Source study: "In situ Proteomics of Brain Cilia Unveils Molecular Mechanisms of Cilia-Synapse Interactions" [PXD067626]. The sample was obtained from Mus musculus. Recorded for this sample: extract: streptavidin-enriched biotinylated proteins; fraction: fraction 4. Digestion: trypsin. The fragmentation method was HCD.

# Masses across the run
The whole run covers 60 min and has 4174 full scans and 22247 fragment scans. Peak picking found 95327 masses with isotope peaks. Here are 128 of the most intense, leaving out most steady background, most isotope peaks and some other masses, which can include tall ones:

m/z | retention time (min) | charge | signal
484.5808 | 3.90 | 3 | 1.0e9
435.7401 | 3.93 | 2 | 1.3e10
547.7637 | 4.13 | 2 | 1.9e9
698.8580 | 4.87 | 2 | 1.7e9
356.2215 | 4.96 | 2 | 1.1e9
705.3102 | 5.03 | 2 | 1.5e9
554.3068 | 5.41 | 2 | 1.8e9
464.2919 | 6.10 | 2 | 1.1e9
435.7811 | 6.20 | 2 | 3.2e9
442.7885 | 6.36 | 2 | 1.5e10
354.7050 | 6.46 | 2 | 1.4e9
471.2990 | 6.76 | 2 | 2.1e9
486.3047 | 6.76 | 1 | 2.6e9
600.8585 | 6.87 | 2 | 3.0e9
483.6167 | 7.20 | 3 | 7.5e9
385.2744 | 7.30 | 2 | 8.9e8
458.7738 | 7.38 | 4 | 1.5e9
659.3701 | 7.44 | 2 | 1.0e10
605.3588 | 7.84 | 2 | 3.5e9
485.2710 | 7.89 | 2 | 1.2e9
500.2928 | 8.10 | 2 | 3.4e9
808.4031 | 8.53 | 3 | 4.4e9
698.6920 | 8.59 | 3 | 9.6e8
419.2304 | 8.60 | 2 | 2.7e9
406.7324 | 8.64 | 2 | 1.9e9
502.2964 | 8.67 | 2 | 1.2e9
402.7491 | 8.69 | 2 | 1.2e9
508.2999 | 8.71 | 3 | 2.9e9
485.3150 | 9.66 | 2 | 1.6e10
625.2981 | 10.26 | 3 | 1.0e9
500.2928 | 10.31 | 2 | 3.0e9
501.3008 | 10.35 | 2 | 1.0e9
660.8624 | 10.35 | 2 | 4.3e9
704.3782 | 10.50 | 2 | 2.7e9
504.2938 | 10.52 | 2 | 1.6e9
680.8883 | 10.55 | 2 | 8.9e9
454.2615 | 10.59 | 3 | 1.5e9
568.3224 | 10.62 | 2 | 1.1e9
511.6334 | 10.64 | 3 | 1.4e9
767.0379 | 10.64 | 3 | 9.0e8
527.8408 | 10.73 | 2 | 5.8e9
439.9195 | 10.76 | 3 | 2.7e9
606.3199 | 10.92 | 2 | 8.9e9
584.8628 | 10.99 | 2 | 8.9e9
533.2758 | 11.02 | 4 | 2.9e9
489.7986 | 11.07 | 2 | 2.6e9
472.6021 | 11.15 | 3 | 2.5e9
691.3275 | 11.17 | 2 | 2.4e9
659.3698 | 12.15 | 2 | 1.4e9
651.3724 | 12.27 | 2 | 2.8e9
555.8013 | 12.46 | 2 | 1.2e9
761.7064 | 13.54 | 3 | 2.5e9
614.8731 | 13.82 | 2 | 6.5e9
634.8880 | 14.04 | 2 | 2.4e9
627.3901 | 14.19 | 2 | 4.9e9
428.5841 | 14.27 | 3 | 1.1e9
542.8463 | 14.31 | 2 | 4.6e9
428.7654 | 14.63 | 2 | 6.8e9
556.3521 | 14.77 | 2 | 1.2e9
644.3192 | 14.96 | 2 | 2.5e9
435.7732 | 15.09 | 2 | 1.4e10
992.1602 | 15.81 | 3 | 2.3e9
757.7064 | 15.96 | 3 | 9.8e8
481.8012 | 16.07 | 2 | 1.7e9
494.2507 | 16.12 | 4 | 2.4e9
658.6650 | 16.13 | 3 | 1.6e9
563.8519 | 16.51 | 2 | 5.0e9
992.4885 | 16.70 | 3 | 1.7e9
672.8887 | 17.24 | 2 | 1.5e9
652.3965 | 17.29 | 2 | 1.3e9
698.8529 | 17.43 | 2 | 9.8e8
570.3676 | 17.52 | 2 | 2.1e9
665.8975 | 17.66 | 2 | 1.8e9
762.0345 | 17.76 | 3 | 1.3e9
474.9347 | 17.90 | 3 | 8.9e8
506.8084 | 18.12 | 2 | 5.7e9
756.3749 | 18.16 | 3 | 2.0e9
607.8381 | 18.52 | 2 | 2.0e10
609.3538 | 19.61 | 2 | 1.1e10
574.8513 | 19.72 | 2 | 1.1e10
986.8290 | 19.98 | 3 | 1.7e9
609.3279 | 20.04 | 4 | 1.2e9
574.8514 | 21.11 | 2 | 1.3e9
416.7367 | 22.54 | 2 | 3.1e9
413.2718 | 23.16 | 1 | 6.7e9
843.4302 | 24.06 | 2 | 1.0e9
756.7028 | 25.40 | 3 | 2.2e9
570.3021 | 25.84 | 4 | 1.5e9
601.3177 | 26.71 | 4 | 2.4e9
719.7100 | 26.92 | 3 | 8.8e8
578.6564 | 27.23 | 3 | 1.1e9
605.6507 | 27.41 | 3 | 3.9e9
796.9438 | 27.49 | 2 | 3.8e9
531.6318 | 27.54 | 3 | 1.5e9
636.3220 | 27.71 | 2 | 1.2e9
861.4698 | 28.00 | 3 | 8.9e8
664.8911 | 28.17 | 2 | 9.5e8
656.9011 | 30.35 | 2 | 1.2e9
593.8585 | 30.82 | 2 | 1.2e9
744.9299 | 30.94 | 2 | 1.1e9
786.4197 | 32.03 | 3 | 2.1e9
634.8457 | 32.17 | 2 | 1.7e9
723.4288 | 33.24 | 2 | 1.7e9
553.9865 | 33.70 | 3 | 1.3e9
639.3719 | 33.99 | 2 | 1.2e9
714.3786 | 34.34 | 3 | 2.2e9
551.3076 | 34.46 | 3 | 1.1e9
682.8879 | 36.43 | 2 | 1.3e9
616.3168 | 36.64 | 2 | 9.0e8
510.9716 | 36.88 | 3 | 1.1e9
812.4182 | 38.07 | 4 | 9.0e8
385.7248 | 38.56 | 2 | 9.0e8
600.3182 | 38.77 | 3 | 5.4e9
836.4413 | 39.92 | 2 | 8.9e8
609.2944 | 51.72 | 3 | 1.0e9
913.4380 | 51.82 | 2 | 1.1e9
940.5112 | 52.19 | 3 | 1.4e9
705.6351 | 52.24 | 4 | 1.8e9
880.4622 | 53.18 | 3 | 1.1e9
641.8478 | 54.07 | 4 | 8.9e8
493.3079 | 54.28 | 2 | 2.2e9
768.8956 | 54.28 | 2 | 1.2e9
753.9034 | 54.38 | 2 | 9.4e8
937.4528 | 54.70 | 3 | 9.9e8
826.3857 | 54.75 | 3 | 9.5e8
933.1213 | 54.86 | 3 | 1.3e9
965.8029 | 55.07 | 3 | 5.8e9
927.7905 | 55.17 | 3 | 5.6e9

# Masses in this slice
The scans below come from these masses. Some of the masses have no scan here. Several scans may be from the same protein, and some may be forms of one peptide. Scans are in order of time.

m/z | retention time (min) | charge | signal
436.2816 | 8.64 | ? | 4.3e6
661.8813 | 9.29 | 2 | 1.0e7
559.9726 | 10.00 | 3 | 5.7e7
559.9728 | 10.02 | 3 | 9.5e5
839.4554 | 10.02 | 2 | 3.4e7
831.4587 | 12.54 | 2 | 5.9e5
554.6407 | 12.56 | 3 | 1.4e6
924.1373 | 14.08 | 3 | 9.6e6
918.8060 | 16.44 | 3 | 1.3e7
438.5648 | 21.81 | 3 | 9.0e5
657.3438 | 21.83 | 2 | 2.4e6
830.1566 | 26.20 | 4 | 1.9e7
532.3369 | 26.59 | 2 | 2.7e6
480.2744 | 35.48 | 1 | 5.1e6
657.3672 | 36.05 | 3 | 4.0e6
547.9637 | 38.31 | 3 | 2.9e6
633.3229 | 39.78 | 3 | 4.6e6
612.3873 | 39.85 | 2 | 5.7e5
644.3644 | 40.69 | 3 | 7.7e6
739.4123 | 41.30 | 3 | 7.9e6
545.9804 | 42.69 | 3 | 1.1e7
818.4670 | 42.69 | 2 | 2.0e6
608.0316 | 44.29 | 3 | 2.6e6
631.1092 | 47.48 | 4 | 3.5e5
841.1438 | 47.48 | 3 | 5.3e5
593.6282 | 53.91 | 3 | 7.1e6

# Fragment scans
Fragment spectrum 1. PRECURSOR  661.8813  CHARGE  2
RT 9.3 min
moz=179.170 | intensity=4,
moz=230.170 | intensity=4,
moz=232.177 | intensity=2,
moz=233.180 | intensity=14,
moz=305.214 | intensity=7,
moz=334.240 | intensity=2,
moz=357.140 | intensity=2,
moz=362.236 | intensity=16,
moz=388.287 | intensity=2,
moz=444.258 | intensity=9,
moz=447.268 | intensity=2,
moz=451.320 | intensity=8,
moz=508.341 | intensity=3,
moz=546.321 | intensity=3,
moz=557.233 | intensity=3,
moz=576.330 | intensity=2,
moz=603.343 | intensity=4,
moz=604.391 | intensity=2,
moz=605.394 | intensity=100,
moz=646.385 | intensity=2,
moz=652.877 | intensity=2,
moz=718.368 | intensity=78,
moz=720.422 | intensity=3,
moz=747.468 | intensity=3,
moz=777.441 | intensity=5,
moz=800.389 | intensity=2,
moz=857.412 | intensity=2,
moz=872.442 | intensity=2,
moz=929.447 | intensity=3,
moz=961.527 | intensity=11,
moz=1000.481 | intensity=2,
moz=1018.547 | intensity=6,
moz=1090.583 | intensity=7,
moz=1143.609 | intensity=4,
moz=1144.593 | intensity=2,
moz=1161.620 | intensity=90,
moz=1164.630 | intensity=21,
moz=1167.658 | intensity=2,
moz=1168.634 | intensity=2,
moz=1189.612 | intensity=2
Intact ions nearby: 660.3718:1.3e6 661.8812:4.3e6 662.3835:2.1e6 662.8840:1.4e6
What each peak is: y1 = 451.32; y2 = 508.34; y3 = 605.39; y4 = 720.42; y5 = 777.44; y7 = 961.53; b1 = 362.24; b3 = 546.32; b4 = 603.34; b5 = 718.37; b7 = 872.44; a1 = 334.24; precursor-H2O^2 = 652.88; internal PSGD = 357.14; whole tag = 305.21
Interpretation: (tmtpro)-GPSGDPGK(tmtpro)
Probability correct: 99%
Other possibilities: none in contention

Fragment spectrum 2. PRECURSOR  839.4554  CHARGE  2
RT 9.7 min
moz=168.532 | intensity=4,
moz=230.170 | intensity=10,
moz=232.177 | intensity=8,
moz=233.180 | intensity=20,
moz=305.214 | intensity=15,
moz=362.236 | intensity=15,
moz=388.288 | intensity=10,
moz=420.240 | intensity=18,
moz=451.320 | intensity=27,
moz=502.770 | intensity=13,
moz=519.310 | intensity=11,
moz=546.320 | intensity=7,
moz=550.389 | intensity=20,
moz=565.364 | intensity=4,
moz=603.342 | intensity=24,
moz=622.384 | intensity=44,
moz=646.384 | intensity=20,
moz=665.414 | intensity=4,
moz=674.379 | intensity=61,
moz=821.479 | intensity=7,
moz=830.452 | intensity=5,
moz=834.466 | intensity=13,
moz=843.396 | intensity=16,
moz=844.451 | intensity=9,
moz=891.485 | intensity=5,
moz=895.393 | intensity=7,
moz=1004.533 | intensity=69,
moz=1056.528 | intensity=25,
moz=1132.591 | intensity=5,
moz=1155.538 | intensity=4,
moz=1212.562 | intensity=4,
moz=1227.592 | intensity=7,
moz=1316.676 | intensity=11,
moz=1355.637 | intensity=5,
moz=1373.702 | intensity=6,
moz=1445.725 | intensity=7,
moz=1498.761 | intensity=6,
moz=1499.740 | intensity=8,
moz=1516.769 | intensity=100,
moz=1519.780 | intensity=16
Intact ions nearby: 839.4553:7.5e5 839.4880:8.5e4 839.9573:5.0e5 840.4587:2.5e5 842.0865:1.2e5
What each peak is: y1 = 451.32; y2 = 565.36; y3 = 622.38; y5 = 834.47; y6 = 891.49; y7 = 1004.53; y7^2 = 502.77; y9 = 1132.59; y11 = 1316.68; b1 = 362.24; b3 = 546.32; b4 = 603.34; b5 = 674.38; b7 = 844.45; b9 = 1056.53; b11 = 1227.59; a5 = 646.38; precursor-H2O^2 = 830.45; whole tag = 305.21
Interpretation: (tmtpro)-GPSGAP(ox)GPDGNK(tmtpro)
Probability correct: 90%
Other possibilities: none in contention

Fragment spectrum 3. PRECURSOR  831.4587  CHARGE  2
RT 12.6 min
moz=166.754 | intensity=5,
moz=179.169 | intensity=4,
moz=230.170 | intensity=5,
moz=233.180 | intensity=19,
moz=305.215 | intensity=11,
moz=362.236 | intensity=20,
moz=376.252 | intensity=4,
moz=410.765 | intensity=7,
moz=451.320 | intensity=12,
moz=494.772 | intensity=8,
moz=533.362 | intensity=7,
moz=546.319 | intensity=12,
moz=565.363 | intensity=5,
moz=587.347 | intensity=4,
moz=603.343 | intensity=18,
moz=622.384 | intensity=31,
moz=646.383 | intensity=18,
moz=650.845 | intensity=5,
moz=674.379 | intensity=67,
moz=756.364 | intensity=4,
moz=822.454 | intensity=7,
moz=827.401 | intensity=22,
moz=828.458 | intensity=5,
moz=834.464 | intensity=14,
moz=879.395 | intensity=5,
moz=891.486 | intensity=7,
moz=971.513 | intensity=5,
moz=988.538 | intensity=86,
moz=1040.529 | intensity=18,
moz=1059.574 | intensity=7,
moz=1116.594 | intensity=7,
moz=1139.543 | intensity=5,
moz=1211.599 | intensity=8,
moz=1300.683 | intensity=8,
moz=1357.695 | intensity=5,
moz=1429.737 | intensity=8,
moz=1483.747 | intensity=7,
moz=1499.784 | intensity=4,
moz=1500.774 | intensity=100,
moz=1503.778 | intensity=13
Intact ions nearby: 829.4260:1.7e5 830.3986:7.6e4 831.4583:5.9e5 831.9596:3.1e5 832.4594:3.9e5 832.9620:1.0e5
Relative to scan 2, the neutral mass is about 15.99 Da lighter. Shared peaks include that scan's b3, b4, b5, y1, y2, y3, y5 and y6. Shifted by that mass, divided by the ion's charge: scan 2's b7 to 828.46, b9 to 1040.53, b11 to 1211.60, y7 to 988.54, y7^2 to 494.77.
What each peak is: y1 = 451.32; y2 = 565.36; y3 = 622.38; y5 = 834.46; y6 = 891.49; y7 = 988.54; y7^2 = 494.77; y8 = 1059.57; y9 = 1116.59; y11 = 1300.68; y11^2 = 650.85; b1 = 362.24; b3 = 546.32; b4 = 603.34; b5 = 674.38; b7 = 828.46; b9 = 1040.53; b11 = 1211.60; y7-NH3 = 971.51; a5 = 646.38; precursor-H2O^2 = 822.45; whole tag = 305.22
Interpretation: (tmtpro)-GPSGAPGPDGNK(tmtpro)
Probability correct: 99%
Other possibilities: none in contention

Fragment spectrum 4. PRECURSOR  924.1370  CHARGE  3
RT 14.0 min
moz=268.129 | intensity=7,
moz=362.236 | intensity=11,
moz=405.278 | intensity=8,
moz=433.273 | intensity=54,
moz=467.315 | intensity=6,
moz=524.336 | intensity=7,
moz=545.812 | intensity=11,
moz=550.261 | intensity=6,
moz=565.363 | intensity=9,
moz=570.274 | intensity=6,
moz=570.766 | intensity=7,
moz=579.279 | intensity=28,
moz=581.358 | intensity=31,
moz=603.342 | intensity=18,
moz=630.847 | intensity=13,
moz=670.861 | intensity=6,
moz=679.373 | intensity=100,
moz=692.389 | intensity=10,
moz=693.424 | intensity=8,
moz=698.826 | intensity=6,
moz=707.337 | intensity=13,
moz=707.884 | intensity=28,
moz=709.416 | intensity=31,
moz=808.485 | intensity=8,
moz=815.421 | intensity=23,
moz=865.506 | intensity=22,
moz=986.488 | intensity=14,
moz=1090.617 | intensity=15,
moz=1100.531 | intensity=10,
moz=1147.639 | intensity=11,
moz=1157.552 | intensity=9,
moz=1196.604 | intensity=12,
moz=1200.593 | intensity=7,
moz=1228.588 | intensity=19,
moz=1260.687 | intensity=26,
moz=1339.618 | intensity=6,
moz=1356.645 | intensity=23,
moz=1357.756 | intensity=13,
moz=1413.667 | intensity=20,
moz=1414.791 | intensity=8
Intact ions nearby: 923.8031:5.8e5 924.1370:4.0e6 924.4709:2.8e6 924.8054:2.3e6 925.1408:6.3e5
What each peak is: nothing assigned
Interpretation: unassigned

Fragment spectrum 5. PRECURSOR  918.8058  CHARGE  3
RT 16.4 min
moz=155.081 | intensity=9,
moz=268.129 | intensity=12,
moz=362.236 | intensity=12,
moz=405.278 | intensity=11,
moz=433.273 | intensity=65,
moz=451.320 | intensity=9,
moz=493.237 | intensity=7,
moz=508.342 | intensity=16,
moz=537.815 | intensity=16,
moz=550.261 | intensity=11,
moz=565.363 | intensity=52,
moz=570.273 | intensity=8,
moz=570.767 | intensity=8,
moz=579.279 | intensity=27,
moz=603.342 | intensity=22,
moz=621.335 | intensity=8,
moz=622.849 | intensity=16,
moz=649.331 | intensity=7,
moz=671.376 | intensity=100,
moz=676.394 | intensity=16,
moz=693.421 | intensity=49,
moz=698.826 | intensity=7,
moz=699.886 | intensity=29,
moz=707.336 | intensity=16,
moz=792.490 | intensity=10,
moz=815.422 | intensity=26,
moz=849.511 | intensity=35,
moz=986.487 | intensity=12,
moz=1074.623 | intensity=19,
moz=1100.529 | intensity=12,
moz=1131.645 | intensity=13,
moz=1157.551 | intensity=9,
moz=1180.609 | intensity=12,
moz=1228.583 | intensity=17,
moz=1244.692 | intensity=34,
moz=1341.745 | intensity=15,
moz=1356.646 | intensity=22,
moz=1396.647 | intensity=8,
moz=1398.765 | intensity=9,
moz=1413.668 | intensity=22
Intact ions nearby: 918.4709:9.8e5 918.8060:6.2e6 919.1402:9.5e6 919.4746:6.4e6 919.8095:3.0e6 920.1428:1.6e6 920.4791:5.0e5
What each peak is: y1 = 451.32; y2 = 508.34; y3 = 565.36; y4 = 693.42; y5 = 792.49; y6 = 849.51; y8 = 1074.62; y8^2 = 537.82; y9 = 1131.65; y10 = 1244.69; y10^2 = 622.85; y11 = 1341.75; y11^2 = 671.38; y12 = 1398.77; y12^2 = 699.89; b1 = 362.24; b2 = 433.27; b4 = 603.34; b6 = 815.42; b8 = 986.49; b9 = 1100.53; b10 = 1157.55; b11 = 1228.58; b12 = 1356.65; b13 = 1413.67; y4-NH3 = 676.39; b13-NH3 = 1396.65; a2 = 405.28; internal GP = 155.08; internal P(ox)GP = 268.13; internal PP(ox)GPQ = 493.24; internal PP(ox)GPQG = 550.26
Interpretation: (tmtpro)-GAP(ox)GPDGNNGAQGPP(ox)GPQGVQGGK(tmtpro)
Probability correct: 75%
Other possibilities: none in contention

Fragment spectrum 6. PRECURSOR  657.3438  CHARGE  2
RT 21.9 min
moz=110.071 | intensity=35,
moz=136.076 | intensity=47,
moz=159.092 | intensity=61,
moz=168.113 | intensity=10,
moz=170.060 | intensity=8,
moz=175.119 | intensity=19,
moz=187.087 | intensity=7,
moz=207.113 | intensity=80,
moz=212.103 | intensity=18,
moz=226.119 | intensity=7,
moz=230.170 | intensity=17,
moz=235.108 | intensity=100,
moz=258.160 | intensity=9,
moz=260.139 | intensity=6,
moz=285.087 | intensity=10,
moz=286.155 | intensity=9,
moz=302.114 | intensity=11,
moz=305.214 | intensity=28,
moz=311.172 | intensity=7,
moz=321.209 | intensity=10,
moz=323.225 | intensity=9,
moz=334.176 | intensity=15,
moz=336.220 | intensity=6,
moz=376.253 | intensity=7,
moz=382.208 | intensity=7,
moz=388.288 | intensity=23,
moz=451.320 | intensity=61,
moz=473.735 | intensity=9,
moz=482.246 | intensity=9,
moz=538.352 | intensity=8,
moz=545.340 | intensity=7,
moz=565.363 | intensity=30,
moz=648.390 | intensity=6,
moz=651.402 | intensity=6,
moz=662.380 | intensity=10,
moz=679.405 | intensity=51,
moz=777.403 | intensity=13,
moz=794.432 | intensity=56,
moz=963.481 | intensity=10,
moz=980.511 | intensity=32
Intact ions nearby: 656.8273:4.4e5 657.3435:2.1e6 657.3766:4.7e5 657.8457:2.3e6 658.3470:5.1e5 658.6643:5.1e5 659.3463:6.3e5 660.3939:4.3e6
What each peak is: y1 = 451.32; y2 = 565.36; y3 = 679.41; y4 = 794.43; y5 = 980.51; b2 = 235.11; b3 = 334.18; y3-NH3 = 662.38; y4-NH3 = 777.40; y5-NH3 = 963.48; y5-NH3^2 = 482.25; a2 = 207.11; internal VW-CO = 258.16; internal VW = 286.16; internal WD = 302.11; imm Y = 136.08; imm W = 159.09; whole tag = 305.21
Interpretation: AYVWDNNK(tmtpro)
Probability correct: 99%
Other possibilities: none in contention

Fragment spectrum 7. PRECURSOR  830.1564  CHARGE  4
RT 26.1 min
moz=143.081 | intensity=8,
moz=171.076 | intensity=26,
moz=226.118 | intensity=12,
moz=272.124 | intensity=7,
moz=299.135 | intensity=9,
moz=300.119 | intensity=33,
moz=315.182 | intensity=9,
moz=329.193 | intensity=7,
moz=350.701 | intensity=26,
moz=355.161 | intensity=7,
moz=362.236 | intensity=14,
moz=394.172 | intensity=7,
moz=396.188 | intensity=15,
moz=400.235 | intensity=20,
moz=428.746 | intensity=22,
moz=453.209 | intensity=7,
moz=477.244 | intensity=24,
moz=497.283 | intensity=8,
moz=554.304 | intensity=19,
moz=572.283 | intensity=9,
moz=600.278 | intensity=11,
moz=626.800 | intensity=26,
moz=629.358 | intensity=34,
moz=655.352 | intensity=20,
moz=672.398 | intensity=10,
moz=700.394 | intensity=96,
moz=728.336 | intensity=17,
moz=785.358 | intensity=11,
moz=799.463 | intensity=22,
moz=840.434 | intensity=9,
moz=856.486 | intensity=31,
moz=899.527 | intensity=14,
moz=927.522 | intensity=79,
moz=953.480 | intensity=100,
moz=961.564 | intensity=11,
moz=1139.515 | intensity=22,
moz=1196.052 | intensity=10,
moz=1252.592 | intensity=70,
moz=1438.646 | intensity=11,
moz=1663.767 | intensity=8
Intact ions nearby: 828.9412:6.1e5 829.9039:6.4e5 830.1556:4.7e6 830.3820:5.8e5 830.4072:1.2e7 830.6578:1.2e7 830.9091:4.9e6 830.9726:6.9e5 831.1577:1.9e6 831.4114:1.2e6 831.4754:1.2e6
What each peak is: y3 = 329.19; y5 = 497.28; y6 = 554.30; y7 = 655.35; y9 = 840.43; y10 = 953.48; y10^2 = 477.24; y13 = 1252.59; y13^2 = 626.80; y15 = 1438.65; y18 = 1663.77; y25^2 = 1196.05; b1 = 362.24; b4 = 629.36; b5 = 700.39; b6 = 799.46; b7 = 856.49; b8 = 927.52; a5 = 672.40; a8 = 899.53; internal P(ox)G-CO = 143.08; internal P(ox)G = 171.08; internal PQ = 226.12; internal P(ox)GQ = 299.14; internal GEP(ox) = 300.12; internal PAGE = 355.16; internal P(ox)GPQ = 396.19; internal P(ox)GPQG = 453.21; internal P(ox)GPQGF = 600.28
Interpretation: (tmtpro)-GPP(ox)GAVGAP(ox)GPQGFQGPAGEP(ox)GEP(ox)GQTGPAGPR
Probability correct: 65%
Other possibilities: none in contention

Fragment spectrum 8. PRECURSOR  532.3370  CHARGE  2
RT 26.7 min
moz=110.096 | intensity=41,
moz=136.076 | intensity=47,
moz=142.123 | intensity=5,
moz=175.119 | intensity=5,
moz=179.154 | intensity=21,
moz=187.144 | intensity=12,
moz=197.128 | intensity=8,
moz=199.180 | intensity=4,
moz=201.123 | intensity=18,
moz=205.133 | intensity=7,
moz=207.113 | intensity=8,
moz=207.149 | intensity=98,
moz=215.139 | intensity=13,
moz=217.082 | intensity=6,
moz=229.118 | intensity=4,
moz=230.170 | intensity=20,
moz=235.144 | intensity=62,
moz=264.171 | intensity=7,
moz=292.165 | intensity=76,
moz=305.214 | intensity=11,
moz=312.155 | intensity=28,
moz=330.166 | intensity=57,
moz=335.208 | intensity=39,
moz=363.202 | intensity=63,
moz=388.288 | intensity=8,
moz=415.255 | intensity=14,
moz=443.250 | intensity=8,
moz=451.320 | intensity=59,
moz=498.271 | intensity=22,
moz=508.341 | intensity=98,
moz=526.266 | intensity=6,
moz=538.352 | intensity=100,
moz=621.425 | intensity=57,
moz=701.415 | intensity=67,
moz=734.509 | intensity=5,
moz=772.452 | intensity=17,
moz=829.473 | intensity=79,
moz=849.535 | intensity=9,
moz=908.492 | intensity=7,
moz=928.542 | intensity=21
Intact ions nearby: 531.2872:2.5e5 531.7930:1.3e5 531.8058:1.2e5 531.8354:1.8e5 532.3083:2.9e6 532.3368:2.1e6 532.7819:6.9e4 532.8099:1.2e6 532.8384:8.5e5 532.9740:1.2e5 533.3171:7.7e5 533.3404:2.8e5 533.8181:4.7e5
What each peak is: y1 = 451.32; y2 = 508.34; y3 = 621.43; y4 = 734.51; y5 = 849.54; b2 = 215.14; b3 = 330.17; b4 = 443.25; b2-H2O = 197.13; b3-H2O = 312.16; a2 = 187.14; a4 = 415.26; whole tag = 305.21
Interpretation: ITDIIGK(tmtpro)
Probability correct: 99%
Other possibilities: none in contention

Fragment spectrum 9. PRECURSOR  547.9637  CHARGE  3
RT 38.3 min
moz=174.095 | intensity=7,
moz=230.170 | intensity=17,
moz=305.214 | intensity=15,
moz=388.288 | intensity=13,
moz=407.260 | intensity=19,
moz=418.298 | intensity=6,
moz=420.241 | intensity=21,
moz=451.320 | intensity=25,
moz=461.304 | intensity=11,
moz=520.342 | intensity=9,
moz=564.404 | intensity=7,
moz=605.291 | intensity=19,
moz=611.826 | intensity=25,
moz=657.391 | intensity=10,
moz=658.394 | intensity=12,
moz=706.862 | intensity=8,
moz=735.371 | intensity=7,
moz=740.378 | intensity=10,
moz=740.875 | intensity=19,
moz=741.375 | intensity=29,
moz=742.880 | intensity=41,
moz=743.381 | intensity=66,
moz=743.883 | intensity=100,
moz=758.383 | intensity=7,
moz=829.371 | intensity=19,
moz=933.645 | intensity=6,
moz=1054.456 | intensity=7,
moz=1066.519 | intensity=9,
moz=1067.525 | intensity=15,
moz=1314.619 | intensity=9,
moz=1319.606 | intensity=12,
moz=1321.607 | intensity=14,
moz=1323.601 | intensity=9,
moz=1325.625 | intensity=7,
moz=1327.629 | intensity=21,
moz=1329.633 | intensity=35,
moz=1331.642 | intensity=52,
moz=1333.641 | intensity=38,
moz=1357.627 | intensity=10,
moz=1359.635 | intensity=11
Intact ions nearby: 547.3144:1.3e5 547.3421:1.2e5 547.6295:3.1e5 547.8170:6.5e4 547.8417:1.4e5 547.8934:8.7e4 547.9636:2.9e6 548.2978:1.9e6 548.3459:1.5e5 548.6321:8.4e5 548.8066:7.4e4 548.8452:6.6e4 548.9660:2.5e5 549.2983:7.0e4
What each peak is: nothing assigned
Interpretation: not identified

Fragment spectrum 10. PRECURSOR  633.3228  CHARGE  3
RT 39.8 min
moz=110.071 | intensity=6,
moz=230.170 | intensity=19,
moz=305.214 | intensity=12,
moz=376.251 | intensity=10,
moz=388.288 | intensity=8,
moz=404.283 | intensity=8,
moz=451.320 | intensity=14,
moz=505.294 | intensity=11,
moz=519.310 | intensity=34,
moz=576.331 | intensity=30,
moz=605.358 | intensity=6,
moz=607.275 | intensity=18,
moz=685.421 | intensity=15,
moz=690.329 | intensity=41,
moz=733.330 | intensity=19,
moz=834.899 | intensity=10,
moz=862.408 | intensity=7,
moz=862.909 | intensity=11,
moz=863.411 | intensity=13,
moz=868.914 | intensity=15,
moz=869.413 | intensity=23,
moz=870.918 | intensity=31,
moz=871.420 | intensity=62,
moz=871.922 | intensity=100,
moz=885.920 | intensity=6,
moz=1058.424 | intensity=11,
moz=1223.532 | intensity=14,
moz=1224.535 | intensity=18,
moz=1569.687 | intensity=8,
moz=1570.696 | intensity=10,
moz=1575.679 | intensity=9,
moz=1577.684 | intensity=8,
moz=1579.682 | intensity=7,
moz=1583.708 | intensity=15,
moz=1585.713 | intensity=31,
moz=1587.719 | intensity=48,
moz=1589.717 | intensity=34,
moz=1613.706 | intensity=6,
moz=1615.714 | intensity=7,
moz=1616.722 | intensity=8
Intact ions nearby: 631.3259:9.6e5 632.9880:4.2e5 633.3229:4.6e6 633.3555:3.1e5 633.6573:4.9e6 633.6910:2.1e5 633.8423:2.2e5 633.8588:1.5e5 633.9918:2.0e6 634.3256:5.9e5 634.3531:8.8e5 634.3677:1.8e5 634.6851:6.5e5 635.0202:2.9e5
What each peak is: y1 = 451.32; y3 = 685.42; y8^2 = 690.33; b1 = 404.28; b2 = 519.31; whole tag = 305.21
Interpretation: (tmtpro)-VDWQENDFSK(tmtpro) with a sodium ion in place of a proton (+21.982 Da); the site is not settled
Probability correct: 40%
Other possibilities: none in contention

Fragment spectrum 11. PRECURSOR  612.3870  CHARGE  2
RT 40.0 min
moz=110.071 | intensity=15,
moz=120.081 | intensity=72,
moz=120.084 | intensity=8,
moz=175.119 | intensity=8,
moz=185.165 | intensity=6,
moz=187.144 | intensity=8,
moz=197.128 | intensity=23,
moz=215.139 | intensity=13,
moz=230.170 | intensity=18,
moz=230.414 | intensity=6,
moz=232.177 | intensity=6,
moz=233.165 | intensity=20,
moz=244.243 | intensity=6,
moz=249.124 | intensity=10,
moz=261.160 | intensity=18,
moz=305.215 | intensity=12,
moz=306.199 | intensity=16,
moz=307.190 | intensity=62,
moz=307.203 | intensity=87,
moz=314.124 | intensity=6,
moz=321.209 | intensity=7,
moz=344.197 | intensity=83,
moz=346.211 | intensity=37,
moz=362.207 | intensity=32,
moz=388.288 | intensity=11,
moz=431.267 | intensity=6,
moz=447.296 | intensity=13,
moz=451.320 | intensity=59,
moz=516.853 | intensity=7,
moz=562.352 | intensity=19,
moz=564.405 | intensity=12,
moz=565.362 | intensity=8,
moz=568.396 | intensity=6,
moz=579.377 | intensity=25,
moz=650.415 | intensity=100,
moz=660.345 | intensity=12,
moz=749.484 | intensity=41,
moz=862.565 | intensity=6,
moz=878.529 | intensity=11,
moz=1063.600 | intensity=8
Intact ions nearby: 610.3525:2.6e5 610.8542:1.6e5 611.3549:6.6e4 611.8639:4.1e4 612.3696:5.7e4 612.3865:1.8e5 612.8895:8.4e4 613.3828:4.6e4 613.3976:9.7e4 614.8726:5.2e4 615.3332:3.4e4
What each peak is: y1 = 451.32; y2 = 579.38; y3 = 650.42; y4 = 749.48; y5 = 862.57; b2 = 215.14; b3 = 362.21; y2-NH3 = 562.35; b2-H2O = 197.13; b3-H2O = 344.20; a2 = 187.14; internal FL-CO = 233.17; internal TF = 249.12; internal FL = 261.16; internal FLVA = 431.27; imm F = 120.08; whole tag = 305.22
Interpretation: LTFLVAQK(tmtpro)
Probability correct: 99%
Other possibilities: none in contention

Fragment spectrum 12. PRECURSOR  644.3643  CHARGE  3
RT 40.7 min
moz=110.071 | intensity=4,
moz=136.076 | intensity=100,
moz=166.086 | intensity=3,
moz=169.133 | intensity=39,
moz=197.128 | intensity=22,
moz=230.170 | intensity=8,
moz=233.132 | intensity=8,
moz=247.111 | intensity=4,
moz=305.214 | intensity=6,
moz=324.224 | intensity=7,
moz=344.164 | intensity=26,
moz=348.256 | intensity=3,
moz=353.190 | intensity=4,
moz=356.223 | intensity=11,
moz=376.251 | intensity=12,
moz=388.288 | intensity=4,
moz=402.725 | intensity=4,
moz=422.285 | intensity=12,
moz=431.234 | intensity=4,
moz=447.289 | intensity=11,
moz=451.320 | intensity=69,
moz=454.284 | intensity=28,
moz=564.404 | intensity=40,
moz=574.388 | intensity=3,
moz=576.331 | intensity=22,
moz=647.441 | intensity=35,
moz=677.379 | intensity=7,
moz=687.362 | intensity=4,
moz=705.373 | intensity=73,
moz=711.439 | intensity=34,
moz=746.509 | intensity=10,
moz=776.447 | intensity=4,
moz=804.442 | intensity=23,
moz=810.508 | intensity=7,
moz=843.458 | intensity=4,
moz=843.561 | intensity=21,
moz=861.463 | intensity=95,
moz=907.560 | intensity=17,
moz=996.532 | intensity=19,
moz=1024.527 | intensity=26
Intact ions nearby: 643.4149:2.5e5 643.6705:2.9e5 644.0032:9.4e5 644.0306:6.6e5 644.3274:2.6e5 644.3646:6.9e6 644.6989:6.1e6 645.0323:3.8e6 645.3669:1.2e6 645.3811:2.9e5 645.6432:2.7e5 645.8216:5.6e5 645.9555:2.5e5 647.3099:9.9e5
What each peak is: y1 = 451.32; y2 = 564.40; y3 = 711.44; y3^2 = 356.22; y4 = 810.51; y5 = 907.56; y5^2 = 454.28; b1 = 376.25; b2 = 447.29; b3 = 576.33; b4 = 705.37; b5 = 804.44; b6 = 861.46; b7 = 1024.53; y3-CH4SO = 647.44; y3-CH4SO^2 = 324.22; y4-CH4SO = 746.51; y5-CH4SO = 843.56; y5-CH4SO^2 = 422.29; b4-H2O = 687.36; b6-H2O = 843.46; a1 = 348.26; a4 = 677.38; a5 = 776.45; a7 = 996.53; internal PV-CO = 169.13; internal PV = 197.13; internal VM(ox) = 247.11; internal PVM(ox) = 344.16; imm Y = 136.08; whole tag = 305.21
Interpretation: (tmtpro)-AAEEVGYPVM(ox)IK(tmtpro)
Probability correct: 99%
Other possibilities: none in contention

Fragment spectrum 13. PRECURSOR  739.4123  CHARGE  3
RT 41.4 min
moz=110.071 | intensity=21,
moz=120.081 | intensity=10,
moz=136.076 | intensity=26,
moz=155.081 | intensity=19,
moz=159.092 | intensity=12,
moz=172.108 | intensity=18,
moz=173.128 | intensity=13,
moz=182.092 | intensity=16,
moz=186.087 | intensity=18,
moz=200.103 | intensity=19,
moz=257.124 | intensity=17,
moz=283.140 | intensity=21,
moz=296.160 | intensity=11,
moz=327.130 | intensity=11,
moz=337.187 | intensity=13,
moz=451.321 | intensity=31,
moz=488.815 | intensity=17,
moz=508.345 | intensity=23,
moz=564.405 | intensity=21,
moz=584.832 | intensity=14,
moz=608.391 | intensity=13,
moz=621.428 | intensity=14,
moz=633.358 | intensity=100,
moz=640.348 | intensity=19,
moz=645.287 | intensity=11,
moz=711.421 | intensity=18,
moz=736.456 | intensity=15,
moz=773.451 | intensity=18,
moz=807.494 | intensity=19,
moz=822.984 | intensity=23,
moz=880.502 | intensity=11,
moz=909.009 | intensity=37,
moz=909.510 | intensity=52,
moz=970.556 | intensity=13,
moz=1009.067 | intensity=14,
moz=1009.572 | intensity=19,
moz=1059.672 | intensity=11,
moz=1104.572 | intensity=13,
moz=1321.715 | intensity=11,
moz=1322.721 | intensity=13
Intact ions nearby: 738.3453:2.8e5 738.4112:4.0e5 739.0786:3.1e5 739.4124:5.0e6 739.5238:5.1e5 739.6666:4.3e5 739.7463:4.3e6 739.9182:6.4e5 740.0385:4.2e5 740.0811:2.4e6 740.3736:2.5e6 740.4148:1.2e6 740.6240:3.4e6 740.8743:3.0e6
What each peak is: y1 = 451.32; y2 = 564.41; y7 = 1059.67; y8^2 = 608.39; y11^2 = 773.45; y12^2 = 822.98; y13^2 = 880.50; y14^2 = 909.01; y16^2 = 1009.07; b2 = 200.10; b2-H2O = 182.09; b3-H2O = 283.14; a2 = 172.11; y14^2 isotope = 909.51; y16^2 isotope = 1009.57
Interpretation: QATVGDVNTDRPGLLDLK(tmtpro)
Probability correct: 99%
Other possibilities: none in contention

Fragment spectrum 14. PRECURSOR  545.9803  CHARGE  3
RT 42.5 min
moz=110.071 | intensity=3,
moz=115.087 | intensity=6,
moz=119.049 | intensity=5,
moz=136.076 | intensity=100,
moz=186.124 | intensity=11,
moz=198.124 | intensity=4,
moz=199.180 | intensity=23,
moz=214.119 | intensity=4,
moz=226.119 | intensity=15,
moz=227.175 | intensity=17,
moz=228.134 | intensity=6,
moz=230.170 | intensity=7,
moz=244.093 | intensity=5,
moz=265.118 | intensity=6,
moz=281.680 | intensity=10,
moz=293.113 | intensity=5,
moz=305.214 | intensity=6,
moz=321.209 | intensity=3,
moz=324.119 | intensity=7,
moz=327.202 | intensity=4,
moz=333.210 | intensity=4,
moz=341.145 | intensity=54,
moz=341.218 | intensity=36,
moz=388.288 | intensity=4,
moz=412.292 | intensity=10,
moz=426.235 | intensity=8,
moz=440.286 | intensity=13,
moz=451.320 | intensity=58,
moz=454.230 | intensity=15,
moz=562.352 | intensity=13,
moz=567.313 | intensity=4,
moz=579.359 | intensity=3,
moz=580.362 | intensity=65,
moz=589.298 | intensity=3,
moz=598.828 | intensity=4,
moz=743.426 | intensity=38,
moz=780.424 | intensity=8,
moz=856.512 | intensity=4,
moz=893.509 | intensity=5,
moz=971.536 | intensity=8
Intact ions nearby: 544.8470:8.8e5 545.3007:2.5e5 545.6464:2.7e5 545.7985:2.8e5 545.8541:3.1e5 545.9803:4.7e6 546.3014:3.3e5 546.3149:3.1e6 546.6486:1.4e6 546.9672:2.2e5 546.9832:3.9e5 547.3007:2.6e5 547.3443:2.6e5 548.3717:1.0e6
What each peak is: y1 = 451.32; y2 = 580.36; y3 = 743.43; y4 = 856.51; y5 = 971.54; y7^2 = 598.83; b2 = 227.18; b3 = 341.22; b4 = 440.29; b7 = 780.42; b8 = 893.51; y2-H2O = 562.35; y2-H2O^2 = 281.68; a2 = 199.18; a4 = 412.29; internal NV-CO = 186.12; internal PQ-CO = 198.12; internal NV = 214.12; internal PQ = 226.12; internal LN = 228.13; internal QD = 244.09; internal YE-CO = 265.12; internal YE = 293.11; internal LNV = 327.20; internal PQD = 341.15; internal PQDL = 454.23; imm Y = 136.08; whole tag = 305.21
Interpretation: ILNVPQDLYEK(tmtpro)
Probability correct: 99%
Other possibilities: none in contention

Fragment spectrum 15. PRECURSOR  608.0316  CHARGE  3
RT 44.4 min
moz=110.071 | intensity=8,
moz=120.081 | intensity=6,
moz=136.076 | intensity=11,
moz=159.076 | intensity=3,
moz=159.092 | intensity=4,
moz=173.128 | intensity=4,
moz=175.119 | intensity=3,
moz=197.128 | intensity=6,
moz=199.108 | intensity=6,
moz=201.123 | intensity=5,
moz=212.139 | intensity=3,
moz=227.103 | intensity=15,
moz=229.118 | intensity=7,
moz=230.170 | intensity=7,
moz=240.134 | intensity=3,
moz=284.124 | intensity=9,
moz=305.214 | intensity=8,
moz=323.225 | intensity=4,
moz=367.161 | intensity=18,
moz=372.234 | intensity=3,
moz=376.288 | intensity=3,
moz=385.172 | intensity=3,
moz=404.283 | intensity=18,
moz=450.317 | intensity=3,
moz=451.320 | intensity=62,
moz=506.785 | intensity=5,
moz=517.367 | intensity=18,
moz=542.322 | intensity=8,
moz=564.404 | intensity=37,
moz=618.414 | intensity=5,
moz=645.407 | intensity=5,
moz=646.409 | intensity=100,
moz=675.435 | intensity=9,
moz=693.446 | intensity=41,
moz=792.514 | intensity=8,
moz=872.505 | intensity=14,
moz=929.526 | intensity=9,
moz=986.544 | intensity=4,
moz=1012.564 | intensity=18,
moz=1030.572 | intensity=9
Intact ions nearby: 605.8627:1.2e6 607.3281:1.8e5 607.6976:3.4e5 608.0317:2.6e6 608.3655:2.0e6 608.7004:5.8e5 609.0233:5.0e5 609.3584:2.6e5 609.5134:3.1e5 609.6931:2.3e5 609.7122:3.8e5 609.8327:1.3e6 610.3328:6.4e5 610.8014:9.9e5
What each peak is: y1 = 451.32; y2 = 564.40; y3 = 693.45; y4 = 792.51; b1 = 404.28; b2 = 517.37; b3 = 646.41; b5 = 872.51; b6 = 929.53; b7 = 1030.57; y3-H2O = 675.44; b7-H2O = 1012.56; a1 = 376.29; a3 = 618.41; internal GT = 159.08; internal TV-CO = 173.13; internal EP-CO = 199.11; internal TV = 201.12; internal EP = 227.10; internal VE = 229.12; internal PEG = 284.12; internal PEGT = 385.17; whole tag = 305.21
Interpretation: (tmtpro)-VLEPEGTVEIK(tmtpro)
Probability correct: 99%
Other possibilities: none in contention

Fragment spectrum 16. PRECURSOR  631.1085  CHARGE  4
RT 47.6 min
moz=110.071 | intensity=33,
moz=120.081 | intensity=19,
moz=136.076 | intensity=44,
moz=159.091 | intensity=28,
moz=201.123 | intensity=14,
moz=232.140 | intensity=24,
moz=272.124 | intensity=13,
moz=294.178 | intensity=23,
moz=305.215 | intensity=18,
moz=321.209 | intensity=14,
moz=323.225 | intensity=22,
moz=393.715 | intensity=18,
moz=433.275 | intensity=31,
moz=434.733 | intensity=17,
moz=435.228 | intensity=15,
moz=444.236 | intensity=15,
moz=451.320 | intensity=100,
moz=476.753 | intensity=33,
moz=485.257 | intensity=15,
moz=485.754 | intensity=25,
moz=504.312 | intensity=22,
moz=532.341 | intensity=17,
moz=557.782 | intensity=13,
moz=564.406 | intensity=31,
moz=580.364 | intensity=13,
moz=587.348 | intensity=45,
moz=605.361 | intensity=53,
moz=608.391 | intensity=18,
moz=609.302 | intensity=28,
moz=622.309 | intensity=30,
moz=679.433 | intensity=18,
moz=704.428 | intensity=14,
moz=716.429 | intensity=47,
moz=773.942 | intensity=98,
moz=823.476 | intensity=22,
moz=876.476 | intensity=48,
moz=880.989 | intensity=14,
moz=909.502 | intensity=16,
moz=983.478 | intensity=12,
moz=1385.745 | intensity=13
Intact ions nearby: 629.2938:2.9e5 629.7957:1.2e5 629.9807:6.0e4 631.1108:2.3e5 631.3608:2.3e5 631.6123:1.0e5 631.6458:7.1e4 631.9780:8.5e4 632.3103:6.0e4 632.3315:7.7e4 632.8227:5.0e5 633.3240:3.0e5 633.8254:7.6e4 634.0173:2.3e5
Relative to scan 13, the neutral mass is about 305.19 Da heavier. The peaks in common include that scan's y1, y2 and y8^2.
What each peak is: y1 = 451.32; y2 = 564.41; y3 = 679.43; y8^2 = 608.39; y10^2 = 716.43; y11^2 = 773.94; y12^2 = 823.48; y13^2 = 880.99; y14^2 = 909.50; b1 = 433.28; b2 = 504.31; b3 = 605.36; b4 = 704.43; b6 = 876.48; b3-H2O = 587.35; internal TV = 201.12; internal VGD = 272.12; whole tag = 305.22
Interpretation: (tmtpro)-QATVGDVN(deam)TDRPGLLDLK(tmtpro)
Probability correct: 99%
Other possibilities: none in contention

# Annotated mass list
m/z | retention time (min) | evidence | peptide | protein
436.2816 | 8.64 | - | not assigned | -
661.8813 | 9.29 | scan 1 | (tmtpro)-GPSGDPGK(tmtpro) | Col1a2
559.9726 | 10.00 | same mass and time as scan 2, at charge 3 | (tmtpro)-GPSGAP(ox)GPDGNK(tmtpro) | Col1a2
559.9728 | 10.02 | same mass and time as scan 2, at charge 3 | (tmtpro)-GPSGAP(ox)GPDGNK(tmtpro) | Col1a2
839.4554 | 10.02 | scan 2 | (tmtpro)-GPSGAP(ox)GPDGNK(tmtpro) | Col1a2
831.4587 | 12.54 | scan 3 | (tmtpro)-GPSGAPGPDGNK(tmtpro) | Col1a2
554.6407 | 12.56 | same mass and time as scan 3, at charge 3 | (tmtpro)-GPSGAPGPDGNK(tmtpro) | Col1a2
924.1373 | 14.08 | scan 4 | not assigned | -
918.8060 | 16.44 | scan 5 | (tmtpro)-GAP(ox)GPDGNNGAQGPP(ox)GPQGVQGGK(tmtpro) (uncertain) | Col1a2, if the peptide is right
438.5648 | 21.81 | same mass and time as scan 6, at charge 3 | AYVWDNNK(tmtpro) | Acaca
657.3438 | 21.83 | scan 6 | AYVWDNNK(tmtpro) | Acaca
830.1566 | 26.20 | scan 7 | (tmtpro)-GPP(ox)GAVGAP(ox)GPQGFQGPAGEP(ox)GEP(ox)GQTGPAGPR (uncertain) | Col1a2, if the peptide is right
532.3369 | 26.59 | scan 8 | ITDIIGK(tmtpro) | Acaca (or a close relative)
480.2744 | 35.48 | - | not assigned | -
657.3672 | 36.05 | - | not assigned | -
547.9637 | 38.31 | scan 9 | not assigned | -
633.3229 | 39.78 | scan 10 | (tmtpro)-VDWQENDFSK(tmtpro), carrying a sodium ion in place of a proton (+21.982 Da) at an undetermined site (only a guess) | Acaca, if the peptide is right
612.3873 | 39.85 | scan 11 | LTFLVAQK(tmtpro) | Acaca
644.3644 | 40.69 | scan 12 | (tmtpro)-AAEEVGYPVM(ox)IK(tmtpro) | Acaca
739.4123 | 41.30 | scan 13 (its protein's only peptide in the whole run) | QATVGDVNTDRPGLLDLK(tmtpro) | Dbi (rests on one peptide)
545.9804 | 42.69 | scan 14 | ILNVPQDLYEK(tmtpro) | Acaca
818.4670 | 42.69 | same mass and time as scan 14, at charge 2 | ILNVPQDLYEK(tmtpro) | Acaca
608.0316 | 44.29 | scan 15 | (tmtpro)-VLEPEGTVEIK(tmtpro) | Acaca (or a close relative)
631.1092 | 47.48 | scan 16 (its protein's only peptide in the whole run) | (tmtpro)-QATVGDVN(deam)TDRPGLLDLK(tmtpro) | Dbi (rests on one peptide)
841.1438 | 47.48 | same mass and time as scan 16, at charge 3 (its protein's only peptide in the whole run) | (tmtpro)-QATVGDVN(deam)TDRPGLLDLK(tmtpro) | Dbi (rests on one peptide)
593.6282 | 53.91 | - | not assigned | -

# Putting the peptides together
- Scans 1, 2 and 3: 2 peptides of Collagen alpha-2(I) chain (Col1a2, Q01149). These scans cover residues 505-512 and 616-627 of its 1372 residues. Scans 5 and 7 may belong here too.
- Scans 6, 8, 11, 12, 14 and 15: 6 peptides of Acetyl-CoA carboxylase 1 (Acaca, Q5SWU9). These scans cover residues 277-287, 299-310, 1326-1333, 1781-1787, 2116-2126 and 2260-2267 of its 2345 residues. 2 of the peptides could also come from a close relative. Scan 10 may belong here too.